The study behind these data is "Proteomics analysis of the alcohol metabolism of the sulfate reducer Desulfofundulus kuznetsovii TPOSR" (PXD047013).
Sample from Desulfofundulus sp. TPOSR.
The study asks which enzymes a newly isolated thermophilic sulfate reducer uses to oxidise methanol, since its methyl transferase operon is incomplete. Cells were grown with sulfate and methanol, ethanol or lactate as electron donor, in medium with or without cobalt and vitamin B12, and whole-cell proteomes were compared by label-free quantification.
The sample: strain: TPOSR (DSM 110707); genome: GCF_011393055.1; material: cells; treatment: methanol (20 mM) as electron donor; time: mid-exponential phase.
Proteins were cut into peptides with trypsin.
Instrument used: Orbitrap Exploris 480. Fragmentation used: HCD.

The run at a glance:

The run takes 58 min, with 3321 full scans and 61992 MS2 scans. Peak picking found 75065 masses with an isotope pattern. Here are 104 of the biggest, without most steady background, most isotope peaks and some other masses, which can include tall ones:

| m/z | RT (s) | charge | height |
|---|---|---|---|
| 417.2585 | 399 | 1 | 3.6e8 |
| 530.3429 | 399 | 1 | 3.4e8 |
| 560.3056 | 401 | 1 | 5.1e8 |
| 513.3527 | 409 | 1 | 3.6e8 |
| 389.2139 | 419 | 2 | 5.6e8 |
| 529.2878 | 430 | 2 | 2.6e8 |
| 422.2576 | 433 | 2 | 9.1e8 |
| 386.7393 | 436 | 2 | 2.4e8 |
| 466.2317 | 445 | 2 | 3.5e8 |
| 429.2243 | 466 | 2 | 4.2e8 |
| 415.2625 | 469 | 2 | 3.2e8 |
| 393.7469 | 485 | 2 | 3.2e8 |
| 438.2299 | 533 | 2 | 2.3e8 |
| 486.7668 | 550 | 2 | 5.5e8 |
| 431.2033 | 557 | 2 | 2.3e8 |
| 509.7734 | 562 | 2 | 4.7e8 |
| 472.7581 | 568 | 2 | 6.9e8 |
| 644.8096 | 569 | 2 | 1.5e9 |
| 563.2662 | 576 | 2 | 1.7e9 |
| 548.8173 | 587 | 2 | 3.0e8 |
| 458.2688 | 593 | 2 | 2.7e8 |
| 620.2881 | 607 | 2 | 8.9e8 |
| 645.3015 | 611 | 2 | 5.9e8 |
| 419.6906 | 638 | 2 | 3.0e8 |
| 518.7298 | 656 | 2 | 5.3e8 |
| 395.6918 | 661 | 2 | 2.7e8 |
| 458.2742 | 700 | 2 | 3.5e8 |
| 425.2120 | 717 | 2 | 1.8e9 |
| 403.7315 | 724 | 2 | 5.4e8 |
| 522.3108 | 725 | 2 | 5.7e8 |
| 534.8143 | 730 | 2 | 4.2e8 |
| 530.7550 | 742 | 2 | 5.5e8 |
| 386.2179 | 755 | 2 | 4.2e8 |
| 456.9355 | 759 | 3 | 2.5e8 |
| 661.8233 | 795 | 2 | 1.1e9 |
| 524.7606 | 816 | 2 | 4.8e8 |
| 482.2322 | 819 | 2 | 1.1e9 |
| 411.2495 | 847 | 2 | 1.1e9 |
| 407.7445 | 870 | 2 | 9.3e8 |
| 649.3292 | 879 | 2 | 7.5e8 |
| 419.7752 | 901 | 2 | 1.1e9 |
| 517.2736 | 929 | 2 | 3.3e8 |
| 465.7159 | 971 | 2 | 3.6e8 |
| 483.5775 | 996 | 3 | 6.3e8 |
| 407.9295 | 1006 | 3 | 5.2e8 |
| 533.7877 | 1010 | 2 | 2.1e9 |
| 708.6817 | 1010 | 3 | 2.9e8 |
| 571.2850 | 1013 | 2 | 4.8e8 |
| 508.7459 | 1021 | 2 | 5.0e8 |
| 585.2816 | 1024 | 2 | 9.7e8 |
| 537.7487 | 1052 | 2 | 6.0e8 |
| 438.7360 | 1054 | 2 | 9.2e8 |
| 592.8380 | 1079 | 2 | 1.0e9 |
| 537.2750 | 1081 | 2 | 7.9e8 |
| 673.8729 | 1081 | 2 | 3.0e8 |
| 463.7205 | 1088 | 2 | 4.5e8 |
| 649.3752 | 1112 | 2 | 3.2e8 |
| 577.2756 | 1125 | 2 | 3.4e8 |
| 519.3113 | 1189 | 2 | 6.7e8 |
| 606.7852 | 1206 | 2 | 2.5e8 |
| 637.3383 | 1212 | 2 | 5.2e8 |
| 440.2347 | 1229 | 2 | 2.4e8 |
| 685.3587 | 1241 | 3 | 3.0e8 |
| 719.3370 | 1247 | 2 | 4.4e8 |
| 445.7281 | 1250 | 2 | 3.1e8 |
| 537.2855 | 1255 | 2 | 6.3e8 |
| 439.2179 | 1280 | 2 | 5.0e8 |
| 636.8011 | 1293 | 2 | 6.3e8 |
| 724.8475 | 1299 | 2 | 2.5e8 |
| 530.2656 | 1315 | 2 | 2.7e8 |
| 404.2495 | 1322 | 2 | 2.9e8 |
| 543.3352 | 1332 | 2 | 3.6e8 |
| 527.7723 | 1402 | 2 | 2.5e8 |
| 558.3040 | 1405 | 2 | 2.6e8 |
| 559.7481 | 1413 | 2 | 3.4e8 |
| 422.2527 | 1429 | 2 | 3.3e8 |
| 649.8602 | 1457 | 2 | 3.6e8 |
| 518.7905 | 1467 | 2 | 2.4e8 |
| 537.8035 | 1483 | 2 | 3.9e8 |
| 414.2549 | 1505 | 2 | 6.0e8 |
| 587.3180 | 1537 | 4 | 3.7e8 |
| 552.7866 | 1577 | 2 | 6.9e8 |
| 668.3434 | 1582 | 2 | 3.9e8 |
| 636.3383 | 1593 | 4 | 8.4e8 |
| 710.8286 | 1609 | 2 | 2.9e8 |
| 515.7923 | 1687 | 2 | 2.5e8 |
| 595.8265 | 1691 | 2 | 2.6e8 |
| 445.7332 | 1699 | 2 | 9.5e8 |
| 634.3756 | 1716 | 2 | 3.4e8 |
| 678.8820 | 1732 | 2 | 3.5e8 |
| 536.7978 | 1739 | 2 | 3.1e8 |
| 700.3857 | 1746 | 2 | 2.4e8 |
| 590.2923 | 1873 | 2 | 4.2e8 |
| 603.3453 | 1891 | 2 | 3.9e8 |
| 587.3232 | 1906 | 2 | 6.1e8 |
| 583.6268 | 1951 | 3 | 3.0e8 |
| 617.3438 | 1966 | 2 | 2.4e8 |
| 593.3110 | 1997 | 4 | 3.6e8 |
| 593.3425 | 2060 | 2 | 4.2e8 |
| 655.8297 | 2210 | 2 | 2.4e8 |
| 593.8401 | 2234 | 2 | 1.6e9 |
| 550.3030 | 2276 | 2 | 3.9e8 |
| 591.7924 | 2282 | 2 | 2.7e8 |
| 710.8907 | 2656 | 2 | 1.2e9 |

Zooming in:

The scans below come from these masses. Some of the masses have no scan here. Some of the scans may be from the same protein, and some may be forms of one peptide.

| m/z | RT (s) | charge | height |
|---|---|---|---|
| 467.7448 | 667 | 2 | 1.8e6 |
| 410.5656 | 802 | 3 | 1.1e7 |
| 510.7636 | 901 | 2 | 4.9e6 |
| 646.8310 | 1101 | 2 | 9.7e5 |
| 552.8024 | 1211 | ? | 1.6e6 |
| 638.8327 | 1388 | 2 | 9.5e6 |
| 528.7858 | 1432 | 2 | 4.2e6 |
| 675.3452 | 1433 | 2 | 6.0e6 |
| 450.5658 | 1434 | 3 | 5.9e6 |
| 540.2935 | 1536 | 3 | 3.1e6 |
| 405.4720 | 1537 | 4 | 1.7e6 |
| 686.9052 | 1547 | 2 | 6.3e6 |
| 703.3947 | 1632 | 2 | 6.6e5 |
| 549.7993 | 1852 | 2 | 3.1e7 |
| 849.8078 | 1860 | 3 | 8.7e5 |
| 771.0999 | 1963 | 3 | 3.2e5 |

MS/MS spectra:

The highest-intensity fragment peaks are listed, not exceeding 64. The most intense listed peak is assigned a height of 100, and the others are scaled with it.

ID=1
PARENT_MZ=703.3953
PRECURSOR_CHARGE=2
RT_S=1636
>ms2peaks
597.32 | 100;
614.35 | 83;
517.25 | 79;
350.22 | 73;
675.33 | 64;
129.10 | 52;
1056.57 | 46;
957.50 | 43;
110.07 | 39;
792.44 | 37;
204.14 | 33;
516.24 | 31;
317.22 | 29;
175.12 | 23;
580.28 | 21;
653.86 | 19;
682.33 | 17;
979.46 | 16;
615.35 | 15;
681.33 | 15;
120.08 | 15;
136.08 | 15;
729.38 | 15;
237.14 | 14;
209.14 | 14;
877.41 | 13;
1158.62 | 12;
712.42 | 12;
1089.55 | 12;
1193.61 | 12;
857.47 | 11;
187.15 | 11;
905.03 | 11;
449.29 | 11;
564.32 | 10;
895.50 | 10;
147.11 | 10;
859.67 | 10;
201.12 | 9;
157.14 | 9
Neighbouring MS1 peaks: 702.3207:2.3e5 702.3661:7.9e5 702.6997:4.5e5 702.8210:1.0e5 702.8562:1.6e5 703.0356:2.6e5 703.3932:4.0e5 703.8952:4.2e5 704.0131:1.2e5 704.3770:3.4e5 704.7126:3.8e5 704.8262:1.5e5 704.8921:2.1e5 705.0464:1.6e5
Hits:
* VIHVDIDPAEIGK, 99%
Source protein: Acetolactate synthase (SAMN02745219_01101, A0A1M6E5D1, Desulfofundulus thermosubterraneus)
Annotation:
110.07	H immonium
129.10	y1-H2O
147.11	y1
204.14	y2
209.14	HV-CO internal
237.14	HV internal
317.22	y3
350.22	b3
449.29	b4
564.32	b5
597.32	y11^2+
614.35	y6
653.86	y12^2+
729.38	y7
792.44	b7
957.50	y9
1056.57	y10
1089.55	b10
1193.61	y11

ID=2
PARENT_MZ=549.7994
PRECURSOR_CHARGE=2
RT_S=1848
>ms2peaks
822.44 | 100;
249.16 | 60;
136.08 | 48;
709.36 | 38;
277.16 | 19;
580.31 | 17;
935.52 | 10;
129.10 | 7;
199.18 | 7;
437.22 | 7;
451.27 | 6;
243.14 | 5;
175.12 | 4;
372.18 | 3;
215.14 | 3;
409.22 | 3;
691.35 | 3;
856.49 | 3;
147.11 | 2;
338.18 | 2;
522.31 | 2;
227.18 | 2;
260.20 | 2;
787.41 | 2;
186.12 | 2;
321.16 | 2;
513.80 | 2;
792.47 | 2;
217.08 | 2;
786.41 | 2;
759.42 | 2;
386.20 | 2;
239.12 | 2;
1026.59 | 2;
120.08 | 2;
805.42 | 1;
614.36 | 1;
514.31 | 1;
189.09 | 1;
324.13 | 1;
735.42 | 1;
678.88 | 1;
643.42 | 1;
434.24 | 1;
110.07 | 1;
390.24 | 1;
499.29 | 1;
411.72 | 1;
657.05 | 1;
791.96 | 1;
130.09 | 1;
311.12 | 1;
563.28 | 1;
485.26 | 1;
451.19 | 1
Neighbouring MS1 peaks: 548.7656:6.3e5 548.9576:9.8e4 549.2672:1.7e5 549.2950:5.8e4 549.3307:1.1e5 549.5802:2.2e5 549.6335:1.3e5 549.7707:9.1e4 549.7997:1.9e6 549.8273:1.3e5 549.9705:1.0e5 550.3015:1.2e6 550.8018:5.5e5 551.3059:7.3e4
Hits:
* YIIEELYR, 99%
Source protein: Acetolactate synthase (SAMN02745219_01101, A0A1M6E5D1, Desulfofundulus thermosubterraneus)
Annotation:
136.08	Y immonium
175.12	y1
199.18	II-CO internal
215.14	IE-CO internal
227.18	II internal
243.14	IE internal
249.16	a2
277.16	b2
321.16	y2-NH3
338.18	y2
372.18	IEE internal
390.24	b3
411.72	y6^2+
434.24	y3-NH3
451.27	y3
485.26	IIEE internal
563.28	y4-NH3
580.31	y4
691.35	y5-H2O
709.36	y5
805.42	y6-NH3
822.44	y6
935.52	y7

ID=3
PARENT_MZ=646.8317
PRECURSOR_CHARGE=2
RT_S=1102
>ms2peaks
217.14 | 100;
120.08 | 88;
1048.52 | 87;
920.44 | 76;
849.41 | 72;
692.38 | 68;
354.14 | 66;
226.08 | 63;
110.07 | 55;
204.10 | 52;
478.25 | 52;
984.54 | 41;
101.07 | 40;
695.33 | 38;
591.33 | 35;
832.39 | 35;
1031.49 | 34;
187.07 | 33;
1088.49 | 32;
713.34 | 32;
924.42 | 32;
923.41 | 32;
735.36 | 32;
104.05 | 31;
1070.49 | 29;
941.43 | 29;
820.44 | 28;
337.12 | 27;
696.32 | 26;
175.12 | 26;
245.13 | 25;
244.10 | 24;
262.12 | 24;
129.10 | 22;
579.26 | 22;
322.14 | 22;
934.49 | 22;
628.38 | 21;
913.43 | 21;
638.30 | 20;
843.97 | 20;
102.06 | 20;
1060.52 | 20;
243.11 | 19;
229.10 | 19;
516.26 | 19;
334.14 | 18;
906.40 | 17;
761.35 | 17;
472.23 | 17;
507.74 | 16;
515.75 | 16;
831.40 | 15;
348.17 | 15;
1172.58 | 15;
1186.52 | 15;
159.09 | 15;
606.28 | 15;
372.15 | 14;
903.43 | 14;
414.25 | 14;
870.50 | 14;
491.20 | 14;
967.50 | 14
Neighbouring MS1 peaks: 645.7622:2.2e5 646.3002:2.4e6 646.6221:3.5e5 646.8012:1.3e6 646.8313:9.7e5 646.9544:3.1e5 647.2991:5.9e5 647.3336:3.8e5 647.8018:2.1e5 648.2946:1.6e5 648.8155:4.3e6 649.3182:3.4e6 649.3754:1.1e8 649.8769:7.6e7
Hits:
* MINNQTLGM(+15.99)VR, 99%
Source protein: Acetolactate synthase (SAMN02745219_01101, A0A1M6E5D1, Desulfofundulus thermosubterraneus)
Annotation:
101.07	Q immonium
104.05	M immonium
175.12	y1
217.14	a2
245.13	b2
414.25	y4-CH4SO
478.25	y4
515.75	y9-H2O^2+
516.26	y9-NH3^2+
591.33	y5
628.38	y6-CH4SO
692.38	y6
820.44	y7
934.49	y8
1031.49	y9-NH3
1048.52	y9

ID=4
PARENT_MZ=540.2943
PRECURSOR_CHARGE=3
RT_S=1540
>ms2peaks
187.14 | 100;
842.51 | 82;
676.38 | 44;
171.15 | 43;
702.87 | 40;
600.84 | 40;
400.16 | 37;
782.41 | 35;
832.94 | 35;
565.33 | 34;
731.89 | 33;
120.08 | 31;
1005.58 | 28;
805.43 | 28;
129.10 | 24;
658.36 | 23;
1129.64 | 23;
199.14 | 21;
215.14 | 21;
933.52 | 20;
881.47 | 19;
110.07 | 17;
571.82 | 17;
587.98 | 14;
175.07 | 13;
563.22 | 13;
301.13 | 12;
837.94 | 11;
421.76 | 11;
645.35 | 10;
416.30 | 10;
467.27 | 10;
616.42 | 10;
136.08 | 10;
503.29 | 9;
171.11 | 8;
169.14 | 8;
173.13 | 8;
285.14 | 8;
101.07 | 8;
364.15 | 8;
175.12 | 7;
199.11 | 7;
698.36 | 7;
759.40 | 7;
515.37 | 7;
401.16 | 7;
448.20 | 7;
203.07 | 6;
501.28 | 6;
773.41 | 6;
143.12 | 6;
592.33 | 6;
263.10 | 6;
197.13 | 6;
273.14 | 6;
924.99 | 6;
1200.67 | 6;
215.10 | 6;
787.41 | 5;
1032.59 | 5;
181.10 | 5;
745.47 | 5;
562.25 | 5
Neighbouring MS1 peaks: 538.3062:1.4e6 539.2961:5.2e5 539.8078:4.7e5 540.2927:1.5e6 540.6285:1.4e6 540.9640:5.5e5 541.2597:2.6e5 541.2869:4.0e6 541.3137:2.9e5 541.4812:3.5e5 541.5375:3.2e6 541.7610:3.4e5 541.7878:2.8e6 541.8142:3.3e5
Hits:
* TIDFHYPETVKLR, 99%
Source protein: Acetolactate synthase (SAMN02745219_01101, A0A1M6E5D1, Desulfofundulus thermosubterraneus)
Annotation:
110.07	H immonium
120.08	F immonium
136.08	Y immonium
175.12	y1
187.14	a2
197.13	b2-H2O
215.14	b2
400.16	DFH internal
416.30	y3
421.76	y7^2+
448.20	FHY internal
503.29	y8^2+
515.37	y4
563.22	DFHY internal
571.82	y9^2+
616.42	y5
645.35	y10^2+
702.87	y11^2+
745.47	y6
842.51	y7
1005.58	y8

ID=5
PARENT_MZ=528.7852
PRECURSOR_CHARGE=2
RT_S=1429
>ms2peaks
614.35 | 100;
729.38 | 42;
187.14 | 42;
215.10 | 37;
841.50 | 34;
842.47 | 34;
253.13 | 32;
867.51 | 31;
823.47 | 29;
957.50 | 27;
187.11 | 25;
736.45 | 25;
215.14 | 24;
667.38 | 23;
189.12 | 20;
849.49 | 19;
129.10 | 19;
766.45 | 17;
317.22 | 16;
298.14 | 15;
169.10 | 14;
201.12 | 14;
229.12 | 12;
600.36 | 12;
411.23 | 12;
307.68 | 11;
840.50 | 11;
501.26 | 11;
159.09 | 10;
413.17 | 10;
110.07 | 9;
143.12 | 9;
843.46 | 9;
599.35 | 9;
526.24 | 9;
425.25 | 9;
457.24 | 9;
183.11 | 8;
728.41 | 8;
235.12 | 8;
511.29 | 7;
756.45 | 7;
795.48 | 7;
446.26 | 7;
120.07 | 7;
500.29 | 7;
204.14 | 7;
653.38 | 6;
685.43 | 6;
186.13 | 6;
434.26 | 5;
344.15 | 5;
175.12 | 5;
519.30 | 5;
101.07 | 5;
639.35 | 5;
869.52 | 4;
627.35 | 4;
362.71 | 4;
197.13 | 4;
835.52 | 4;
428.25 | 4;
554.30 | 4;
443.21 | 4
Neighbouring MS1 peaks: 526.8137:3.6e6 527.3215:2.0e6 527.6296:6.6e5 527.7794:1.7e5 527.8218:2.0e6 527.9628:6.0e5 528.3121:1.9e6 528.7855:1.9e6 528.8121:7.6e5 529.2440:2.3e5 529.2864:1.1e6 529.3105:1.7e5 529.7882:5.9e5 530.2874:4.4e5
Relative to scan 1, the neutral mass is about 349.22 Da lighter. Recurring here: scan 1's y2, y3, y6, y7 and y9. Shifted by that mass: that scan's b5 to 215.10 (b2 here), b7 to 443.21 (b4 here).
Hits:
* VDIDPAEIGK, 99%
Source protein: Acetolactate synthase (SAMN02745219_01101, A0A1M6E5D1, Desulfofundulus thermosubterraneus)
Annotation:
129.10	y1-H2O
186.13	y2-H2O
187.11	a2
204.14	y2
215.10	b2
298.14	PAE internal
307.68	y6^2+
317.22	y3
344.15	DID internal
411.23	PAEI internal
413.17	DPAE internal
428.25	y4-H2O
443.21	b4
446.26	y4
614.35	y6
729.38	y7
842.47	y8
957.50	y9

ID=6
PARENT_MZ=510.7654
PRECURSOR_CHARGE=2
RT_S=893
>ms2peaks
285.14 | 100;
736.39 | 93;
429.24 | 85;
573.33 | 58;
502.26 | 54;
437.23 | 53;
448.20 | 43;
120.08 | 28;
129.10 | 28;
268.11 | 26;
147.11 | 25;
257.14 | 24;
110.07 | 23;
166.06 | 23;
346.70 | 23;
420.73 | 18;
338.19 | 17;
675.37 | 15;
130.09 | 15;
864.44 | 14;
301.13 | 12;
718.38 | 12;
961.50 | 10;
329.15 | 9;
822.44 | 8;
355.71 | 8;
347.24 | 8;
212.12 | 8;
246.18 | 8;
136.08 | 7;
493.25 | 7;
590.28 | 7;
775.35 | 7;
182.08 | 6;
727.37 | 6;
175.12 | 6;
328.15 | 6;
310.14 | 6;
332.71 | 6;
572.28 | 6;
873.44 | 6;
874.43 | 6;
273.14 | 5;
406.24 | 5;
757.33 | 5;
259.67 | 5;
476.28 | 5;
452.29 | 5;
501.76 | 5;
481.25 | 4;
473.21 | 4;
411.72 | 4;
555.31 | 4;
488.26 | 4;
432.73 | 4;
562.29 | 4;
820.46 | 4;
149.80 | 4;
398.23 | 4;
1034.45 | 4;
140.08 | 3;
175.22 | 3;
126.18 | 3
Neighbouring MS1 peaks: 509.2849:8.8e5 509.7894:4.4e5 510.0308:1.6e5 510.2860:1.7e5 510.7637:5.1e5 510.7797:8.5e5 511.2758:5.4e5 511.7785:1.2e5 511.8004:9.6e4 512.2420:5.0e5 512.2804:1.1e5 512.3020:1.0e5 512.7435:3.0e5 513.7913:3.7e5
Hits:
* FHYPETVK, 99%
Source protein: Acetolactate synthase (SAMN02745219_01101, A0A1M6E5D1, Desulfofundulus thermosubterraneus)
Annotation:
110.07	H immonium
120.08	F immonium
129.10	y1-H2O
130.09	y1-NH3
136.08	Y immonium
147.11	y1
246.18	y2
257.14	a2
273.14	HY-CO internal
285.14	b2
301.13	HY internal
310.14	PET-H2O internal
328.15	PET internal
347.24	y3
437.23	y7^2+
448.20	b3
476.28	y4
501.76	precursor-H2O^2+
573.33	y5
718.38	y6-H2O
736.39	y6
757.33	b6-H2O
775.35	b6

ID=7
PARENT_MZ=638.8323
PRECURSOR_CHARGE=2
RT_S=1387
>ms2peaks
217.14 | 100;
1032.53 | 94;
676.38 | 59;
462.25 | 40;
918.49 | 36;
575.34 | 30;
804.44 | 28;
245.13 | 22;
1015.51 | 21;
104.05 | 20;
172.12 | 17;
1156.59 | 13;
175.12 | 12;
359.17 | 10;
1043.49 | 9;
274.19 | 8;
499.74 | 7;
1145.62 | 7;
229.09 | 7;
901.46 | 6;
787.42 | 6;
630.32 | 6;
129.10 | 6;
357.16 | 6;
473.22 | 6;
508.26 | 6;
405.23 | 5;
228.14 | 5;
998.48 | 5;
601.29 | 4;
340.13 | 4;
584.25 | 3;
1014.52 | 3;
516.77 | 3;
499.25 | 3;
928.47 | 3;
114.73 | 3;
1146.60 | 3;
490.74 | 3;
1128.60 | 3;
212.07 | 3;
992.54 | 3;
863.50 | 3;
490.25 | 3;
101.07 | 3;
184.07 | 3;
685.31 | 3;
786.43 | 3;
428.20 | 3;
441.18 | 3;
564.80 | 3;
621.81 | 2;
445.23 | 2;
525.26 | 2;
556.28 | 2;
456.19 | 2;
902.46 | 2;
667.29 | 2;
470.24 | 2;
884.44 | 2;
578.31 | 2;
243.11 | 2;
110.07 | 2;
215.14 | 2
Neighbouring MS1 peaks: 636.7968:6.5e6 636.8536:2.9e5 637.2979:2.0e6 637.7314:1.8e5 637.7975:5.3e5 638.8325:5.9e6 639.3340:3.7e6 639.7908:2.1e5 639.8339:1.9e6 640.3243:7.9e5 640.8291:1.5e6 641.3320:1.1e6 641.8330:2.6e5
Compared with scan 3, this peptide measures about 16.00 Da lighter. Recurring here: scan 3's b2 and y1. Shifted by that mass: that scan's y4 to 462.25, y5 to 575.34, y6 to 676.38, y7 to 804.44, y8 to 918.49.
Hits:
* MINNQTLGMVR, 99%
Source protein: Acetolactate synthase (SAMN02745219_01101, A0A1M6E5D1, Desulfofundulus thermosubterraneus)
Annotation:
101.07	Q immonium
104.05	M immonium
175.12	y1
215.14	TL internal
217.14	a2
228.14	IN internal
229.09	NN internal
243.11	NQ internal
245.13	b2
274.19	y2
357.16	NNQ internal
359.17	b3
405.23	y3
445.23	y4-NH3
456.19	b4-NH3
462.25	y4
470.24	INNQ internal
473.22	b4
508.26	y9-NH3^2+
516.77	y9^2+
564.80	y10-NH3^2+
575.34	y5
584.25	b5-NH3
601.29	b5
630.32	precursor-NH3^2+
676.38	y6
786.43	y7-H2O
787.42	y7-NH3
804.44	y7
901.46	y8-NH3
918.49	y8
1014.52	y9-H2O
1015.51	y9-NH3
1032.53	y9
1128.60	y10-NH3
1145.62	y10

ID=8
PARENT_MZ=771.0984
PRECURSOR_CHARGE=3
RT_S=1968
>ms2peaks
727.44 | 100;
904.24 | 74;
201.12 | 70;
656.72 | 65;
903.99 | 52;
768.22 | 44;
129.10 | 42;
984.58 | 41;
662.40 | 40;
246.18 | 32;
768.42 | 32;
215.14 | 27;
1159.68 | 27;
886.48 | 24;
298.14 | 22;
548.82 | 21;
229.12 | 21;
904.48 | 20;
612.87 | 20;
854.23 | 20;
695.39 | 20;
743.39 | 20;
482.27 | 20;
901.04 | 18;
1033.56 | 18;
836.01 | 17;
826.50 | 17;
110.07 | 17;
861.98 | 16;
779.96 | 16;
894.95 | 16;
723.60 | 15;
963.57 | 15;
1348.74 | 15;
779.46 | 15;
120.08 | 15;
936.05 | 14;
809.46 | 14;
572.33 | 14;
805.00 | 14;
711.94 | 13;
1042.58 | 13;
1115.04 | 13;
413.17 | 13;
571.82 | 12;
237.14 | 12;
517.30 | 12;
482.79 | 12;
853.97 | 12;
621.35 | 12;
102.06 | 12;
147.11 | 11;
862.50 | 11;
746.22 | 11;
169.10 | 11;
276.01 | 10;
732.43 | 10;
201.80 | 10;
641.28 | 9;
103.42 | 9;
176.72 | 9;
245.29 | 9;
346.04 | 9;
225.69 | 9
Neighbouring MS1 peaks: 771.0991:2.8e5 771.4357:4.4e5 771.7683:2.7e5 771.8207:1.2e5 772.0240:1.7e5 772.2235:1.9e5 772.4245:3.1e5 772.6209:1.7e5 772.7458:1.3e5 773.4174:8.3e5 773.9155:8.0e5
Hits:
* DIDPAEIGKNVPVHVPIVGDVK, 99%
Source protein: Acetolactate synthase (SAMN02745219_01101, A0A1M6E5D1, Desulfofundulus thermosubterraneus)
Annotation:
102.06	E immonium
110.07	H immonium
129.10	y1-H2O
147.11	y1
201.12	a2
229.12	b2
246.18	y2
298.14	PAE internal
482.27	PIVGD internal
517.30	y5
641.28	b6
656.72	y19^3+
727.44	y7
743.39	b14^2+
779.46	y15^2+
779.96	y15^2+ isotope
826.50	y8
836.01	y16^2+
936.05	y18^2+
963.57	y9
984.58	y19^2+
1033.56	b20^2+
1159.68	y11
1348.74	b13

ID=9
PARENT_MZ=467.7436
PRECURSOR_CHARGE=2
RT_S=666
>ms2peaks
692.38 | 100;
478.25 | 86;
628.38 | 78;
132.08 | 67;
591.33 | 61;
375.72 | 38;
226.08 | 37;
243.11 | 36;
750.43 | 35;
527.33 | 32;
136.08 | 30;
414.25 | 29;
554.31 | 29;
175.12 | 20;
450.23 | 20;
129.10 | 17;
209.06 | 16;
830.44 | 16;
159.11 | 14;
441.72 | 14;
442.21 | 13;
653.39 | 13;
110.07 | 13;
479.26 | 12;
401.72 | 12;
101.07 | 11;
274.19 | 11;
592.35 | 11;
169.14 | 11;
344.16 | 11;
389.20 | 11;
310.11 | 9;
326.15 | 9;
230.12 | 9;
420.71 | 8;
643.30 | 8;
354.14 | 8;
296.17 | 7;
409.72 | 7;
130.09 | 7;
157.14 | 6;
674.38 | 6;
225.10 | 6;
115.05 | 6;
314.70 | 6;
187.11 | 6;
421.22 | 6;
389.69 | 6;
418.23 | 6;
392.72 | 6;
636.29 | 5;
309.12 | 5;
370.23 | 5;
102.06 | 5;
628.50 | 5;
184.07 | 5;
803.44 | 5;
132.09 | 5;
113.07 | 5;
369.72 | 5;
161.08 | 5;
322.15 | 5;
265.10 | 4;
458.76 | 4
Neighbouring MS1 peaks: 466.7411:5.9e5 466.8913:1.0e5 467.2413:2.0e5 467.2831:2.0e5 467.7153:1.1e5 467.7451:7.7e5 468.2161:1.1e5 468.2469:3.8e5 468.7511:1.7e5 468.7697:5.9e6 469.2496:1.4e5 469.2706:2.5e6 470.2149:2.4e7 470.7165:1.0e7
Compared with scan 3, the neutral mass is about 358.18 Da lighter. Shared peaks include that scan's y1, y4, y5 and y6.
Hits:
* NQTLGM(+15.99)VR, 99%
Source protein: Acetolactate synthase (SAMN02745219_01101, A0A1M6E5D1, Desulfofundulus thermosubterraneus)
Annotation:
101.07	Q immonium
175.12	y1
225.10	b2-H2O
226.08	b2-NH3
243.11	b2
274.19	y2
326.15	b3-H2O
414.25	y4-CH4SO
478.25	y4
527.33	y5-CH4SO
591.33	y5
628.38	y6-CH4SO
692.38	y6

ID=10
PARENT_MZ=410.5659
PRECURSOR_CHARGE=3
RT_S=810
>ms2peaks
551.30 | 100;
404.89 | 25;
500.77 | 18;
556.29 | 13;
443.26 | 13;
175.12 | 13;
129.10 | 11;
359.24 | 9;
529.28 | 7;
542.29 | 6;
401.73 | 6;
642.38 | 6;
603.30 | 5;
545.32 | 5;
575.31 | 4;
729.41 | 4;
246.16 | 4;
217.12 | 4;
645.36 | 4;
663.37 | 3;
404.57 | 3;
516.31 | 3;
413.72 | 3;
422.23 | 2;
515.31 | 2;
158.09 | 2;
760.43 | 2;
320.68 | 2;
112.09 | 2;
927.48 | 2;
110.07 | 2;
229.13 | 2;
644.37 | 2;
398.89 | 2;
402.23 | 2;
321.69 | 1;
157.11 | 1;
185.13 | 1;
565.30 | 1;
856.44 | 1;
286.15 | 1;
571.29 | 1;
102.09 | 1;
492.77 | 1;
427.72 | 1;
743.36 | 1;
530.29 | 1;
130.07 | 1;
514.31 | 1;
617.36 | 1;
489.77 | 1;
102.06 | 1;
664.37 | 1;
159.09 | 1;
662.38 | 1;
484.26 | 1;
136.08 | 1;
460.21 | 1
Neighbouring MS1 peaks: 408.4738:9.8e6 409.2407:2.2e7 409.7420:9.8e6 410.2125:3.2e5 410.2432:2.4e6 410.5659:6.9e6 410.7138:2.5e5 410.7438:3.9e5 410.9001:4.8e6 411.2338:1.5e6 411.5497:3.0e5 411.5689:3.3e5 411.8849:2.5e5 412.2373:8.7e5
Hits:
* KTDRSPWLAR, 99%
Source protein: Acetolactate synthase (SAMN02745219_01101, A0A1M6E5D1, Desulfofundulus thermosubterraneus)
Annotation:
112.09	R-NH3 immonium
157.11	y1-H2O
158.09	y1-NH3
159.09	W immonium
175.12	y1
185.13	LA internal
229.13	y2-NH3
246.16	y2
286.15	b5-NH3^2+
321.69	y5^2+
359.24	y3
404.57	precursor-H2O^3+
404.89	precursor-NH3^3+
427.72	b7-NH3^2+
443.26	y7^2+
484.26	b4-NH3
492.77	b8^2+
500.77	y8^2+
542.29	y9-H2O^2+
545.32	y4
551.30	y9^2+
571.29	b5-NH3
642.38	y5
729.41	y6

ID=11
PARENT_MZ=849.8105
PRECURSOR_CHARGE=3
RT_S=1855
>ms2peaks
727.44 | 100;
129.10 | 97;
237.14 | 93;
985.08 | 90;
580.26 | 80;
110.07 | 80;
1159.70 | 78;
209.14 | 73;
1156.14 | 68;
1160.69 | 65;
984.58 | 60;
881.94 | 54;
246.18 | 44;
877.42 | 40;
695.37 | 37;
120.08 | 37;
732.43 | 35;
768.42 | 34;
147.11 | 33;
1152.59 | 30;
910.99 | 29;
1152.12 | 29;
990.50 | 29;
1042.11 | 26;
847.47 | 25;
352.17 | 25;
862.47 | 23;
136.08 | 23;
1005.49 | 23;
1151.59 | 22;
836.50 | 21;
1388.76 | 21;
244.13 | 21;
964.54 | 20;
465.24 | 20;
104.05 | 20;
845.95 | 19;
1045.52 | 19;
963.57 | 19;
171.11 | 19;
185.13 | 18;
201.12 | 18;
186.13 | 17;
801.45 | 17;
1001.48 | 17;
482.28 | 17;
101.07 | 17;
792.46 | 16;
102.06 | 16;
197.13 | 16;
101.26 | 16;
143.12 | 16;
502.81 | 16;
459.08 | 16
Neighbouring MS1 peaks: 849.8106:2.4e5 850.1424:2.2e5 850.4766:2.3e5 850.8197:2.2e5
Compared with scan 8, this peptide measures about 236.14 Da heavier. Shared peaks include that scan's y1, y2, y7, y9, y11 and y19^2+. Shifted by that mass: scan 8's b6 to 877.42 (b8 here).
Hits:
* HVDIDPAEIGKNVPVHVPIVGDVK, 90%
Source protein: Acetolactate synthase (SAMN02745219_01101, A0A1M6E5D1, Desulfofundulus thermosubterraneus)
Annotation:
102.06	E immonium
110.07	H immonium
129.10	y1-H2O
143.12	IG-CO internal
147.11	y1
171.11	IG internal
186.13	GK internal
197.13	VP internal
209.14	a2
237.14	b2
246.18	y2
352.17	b3
465.24	b4
580.26	b5
727.44	y7
877.42	b8
910.99	b17^2+
963.57	y9
984.58	y19^2+
985.08	y19^2+ isotope
990.50	b9
1042.11	y20^2+
1156.14	y22^2+
1159.70	y11

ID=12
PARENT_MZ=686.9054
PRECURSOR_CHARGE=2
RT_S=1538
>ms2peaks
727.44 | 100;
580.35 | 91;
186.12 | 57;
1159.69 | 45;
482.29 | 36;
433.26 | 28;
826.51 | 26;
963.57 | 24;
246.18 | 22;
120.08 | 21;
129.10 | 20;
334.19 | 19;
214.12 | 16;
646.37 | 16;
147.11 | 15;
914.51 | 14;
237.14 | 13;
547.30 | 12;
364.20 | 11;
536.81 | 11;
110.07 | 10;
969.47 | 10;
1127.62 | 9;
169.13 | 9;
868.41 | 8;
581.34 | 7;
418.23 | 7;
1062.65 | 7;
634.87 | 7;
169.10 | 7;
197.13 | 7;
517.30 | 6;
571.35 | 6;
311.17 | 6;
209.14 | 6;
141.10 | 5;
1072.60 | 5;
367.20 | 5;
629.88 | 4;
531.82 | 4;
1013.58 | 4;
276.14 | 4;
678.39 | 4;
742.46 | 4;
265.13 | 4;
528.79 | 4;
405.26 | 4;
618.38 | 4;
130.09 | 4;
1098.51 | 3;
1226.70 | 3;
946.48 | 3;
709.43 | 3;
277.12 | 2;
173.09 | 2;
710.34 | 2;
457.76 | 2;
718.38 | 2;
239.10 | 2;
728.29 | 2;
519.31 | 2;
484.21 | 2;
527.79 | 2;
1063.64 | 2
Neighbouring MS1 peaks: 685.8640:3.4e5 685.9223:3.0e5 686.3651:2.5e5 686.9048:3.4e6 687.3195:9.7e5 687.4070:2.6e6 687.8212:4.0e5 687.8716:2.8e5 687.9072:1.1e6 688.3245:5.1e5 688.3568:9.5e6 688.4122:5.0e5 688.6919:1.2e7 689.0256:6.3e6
Relative to scan 8, the neutral mass is about 938.48 Da lighter. The peaks in common include scan 8's y1, y2, y5, y7, y8, y9 and y11.
Hits:
* NVPVHVPIVGDVK, 99%
Source protein: Acetolactate synthase (SAMN02745219_01101, A0A1M6E5D1, Desulfofundulus thermosubterraneus)
Annotation:
110.07	H immonium
129.10	y1-H2O
130.09	y1-NH3
147.11	y1
169.13	VP-CO internal
186.12	a2
197.13	VP internal
209.14	VH-CO internal
214.12	b2
237.14	VH internal
246.18	y2
311.17	b3
334.19	PVH internal
418.23	y4
433.26	VPVH internal
482.29	y9^2+
517.30	y5
519.31	a5
531.82	y10^2+
547.30	b5
571.35	y11-H2O^2+
580.35	y11^2+
618.38	a6
629.88	y12^2+
646.37	b6
678.39	precursor-NH3^2+
709.43	y7-H2O
727.44	y7
826.51	y8
963.57	y9
1127.62	b11
1159.69	y11
1226.70	b12

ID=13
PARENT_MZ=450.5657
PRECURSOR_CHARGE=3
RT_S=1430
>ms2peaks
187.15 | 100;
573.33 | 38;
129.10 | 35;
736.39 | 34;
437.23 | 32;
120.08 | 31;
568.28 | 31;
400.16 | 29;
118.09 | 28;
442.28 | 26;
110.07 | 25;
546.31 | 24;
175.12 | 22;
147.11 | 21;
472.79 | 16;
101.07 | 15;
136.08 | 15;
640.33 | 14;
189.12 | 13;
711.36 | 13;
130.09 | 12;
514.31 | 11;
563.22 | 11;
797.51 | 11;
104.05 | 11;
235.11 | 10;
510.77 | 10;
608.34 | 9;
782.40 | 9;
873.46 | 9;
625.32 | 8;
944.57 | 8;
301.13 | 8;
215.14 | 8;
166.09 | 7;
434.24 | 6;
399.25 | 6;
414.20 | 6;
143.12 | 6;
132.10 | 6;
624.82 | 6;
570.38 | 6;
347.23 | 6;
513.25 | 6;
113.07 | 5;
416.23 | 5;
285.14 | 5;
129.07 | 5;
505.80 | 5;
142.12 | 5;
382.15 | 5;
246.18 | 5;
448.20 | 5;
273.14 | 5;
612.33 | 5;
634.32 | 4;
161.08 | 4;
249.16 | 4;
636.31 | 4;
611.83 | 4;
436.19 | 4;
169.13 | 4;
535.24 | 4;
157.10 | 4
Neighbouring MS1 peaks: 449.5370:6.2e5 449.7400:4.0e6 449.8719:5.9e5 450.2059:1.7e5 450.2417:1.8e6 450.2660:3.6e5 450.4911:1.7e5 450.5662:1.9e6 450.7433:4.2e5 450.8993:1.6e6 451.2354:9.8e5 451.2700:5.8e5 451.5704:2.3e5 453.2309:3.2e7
Compared with scan 4, this peptide measures about 269.19 Da lighter. The peaks in common include that scan's b2. Moved by the same mass: that scan's y3 to 147.11 (y1 here), y4 to 246.18 (y2 here), y5 to 347.23 (y3 here), y7 to 573.33 (y5 here), y8 to 736.39 (y6 here).
Hits:
* TIDFHYPETVK, 99%
Source protein: Acetolactate synthase (SAMN02745219_01101, A0A1M6E5D1, Desulfofundulus thermosubterraneus)
Annotation:
110.07	H immonium
120.08	F immonium
129.10	y1-H2O
130.09	y1-NH3
136.08	Y immonium
147.11	y1
187.15	a2
215.14	b2
246.18	y2
273.14	HY-CO internal
285.14	FH internal
301.13	HY internal
347.23	y3
400.16	DFH internal
437.23	y7^2+
448.20	FHY internal
510.77	y8^2+
568.28	y9^2+
573.33	y5
624.82	y10^2+
625.32	y10^2+ isotope
736.39	y6
873.46	y7

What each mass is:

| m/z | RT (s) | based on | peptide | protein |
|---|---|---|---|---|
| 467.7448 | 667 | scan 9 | NQTLGM(+15.99)VR | Acetolactate synthase (A0A1M6E5D1) |
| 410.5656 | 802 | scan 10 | KTDRSPWLAR | Acetolactate synthase (A0A1M6E5D1) |
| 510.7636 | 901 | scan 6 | FHYPETVK | Acetolactate synthase (A0A1M6E5D1) |
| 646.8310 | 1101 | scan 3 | MINNQTLGM(+15.99)VR | Acetolactate synthase (A0A1M6E5D1) |
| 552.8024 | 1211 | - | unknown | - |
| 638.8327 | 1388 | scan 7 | MINNQTLGMVR | Acetolactate synthase (A0A1M6E5D1) |
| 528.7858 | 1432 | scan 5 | VDIDPAEIGK | Acetolactate synthase (A0A1M6E5D1) |
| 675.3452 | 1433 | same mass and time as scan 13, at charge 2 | TIDFHYPETVK | Acetolactate synthase (A0A1M6E5D1) |
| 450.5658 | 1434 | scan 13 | TIDFHYPETVK | Acetolactate synthase (A0A1M6E5D1) |
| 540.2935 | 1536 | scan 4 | TIDFHYPETVKLR | Acetolactate synthase (A0A1M6E5D1) |
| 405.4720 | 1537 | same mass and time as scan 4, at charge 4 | TIDFHYPETVKLR | Acetolactate synthase (A0A1M6E5D1) |
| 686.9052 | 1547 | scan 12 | NVPVHVPIVGDVK | Acetolactate synthase (A0A1M6E5D1) |
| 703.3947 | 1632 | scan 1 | VIHVDIDPAEIGK | Acetolactate synthase (A0A1M6E5D1) |
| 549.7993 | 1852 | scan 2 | YIIEELYR | Acetolactate synthase (A0A1M6E5D1) |
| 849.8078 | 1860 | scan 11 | HVDIDPAEIGKNVPVHVPIVGDVK | Acetolactate synthase (A0A1M6E5D1) |
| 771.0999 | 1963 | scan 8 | DIDPAEIGKNVPVHVPIVGDVK | Acetolactate synthase (A0A1M6E5D1) |

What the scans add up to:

- Scans 1, 2, 3, 4, 5, 6, 7, 8, 9, 10, 11, 12 and 13: 12 peptides of Acetolactate synthase (SAMN02745219_01101, A0A1M6E5D1, Desulfofundulus thermosubterraneus). These scans cover residues 167-179, 296-321, 333-342, 364-371 and 460-470 of its 554 residues.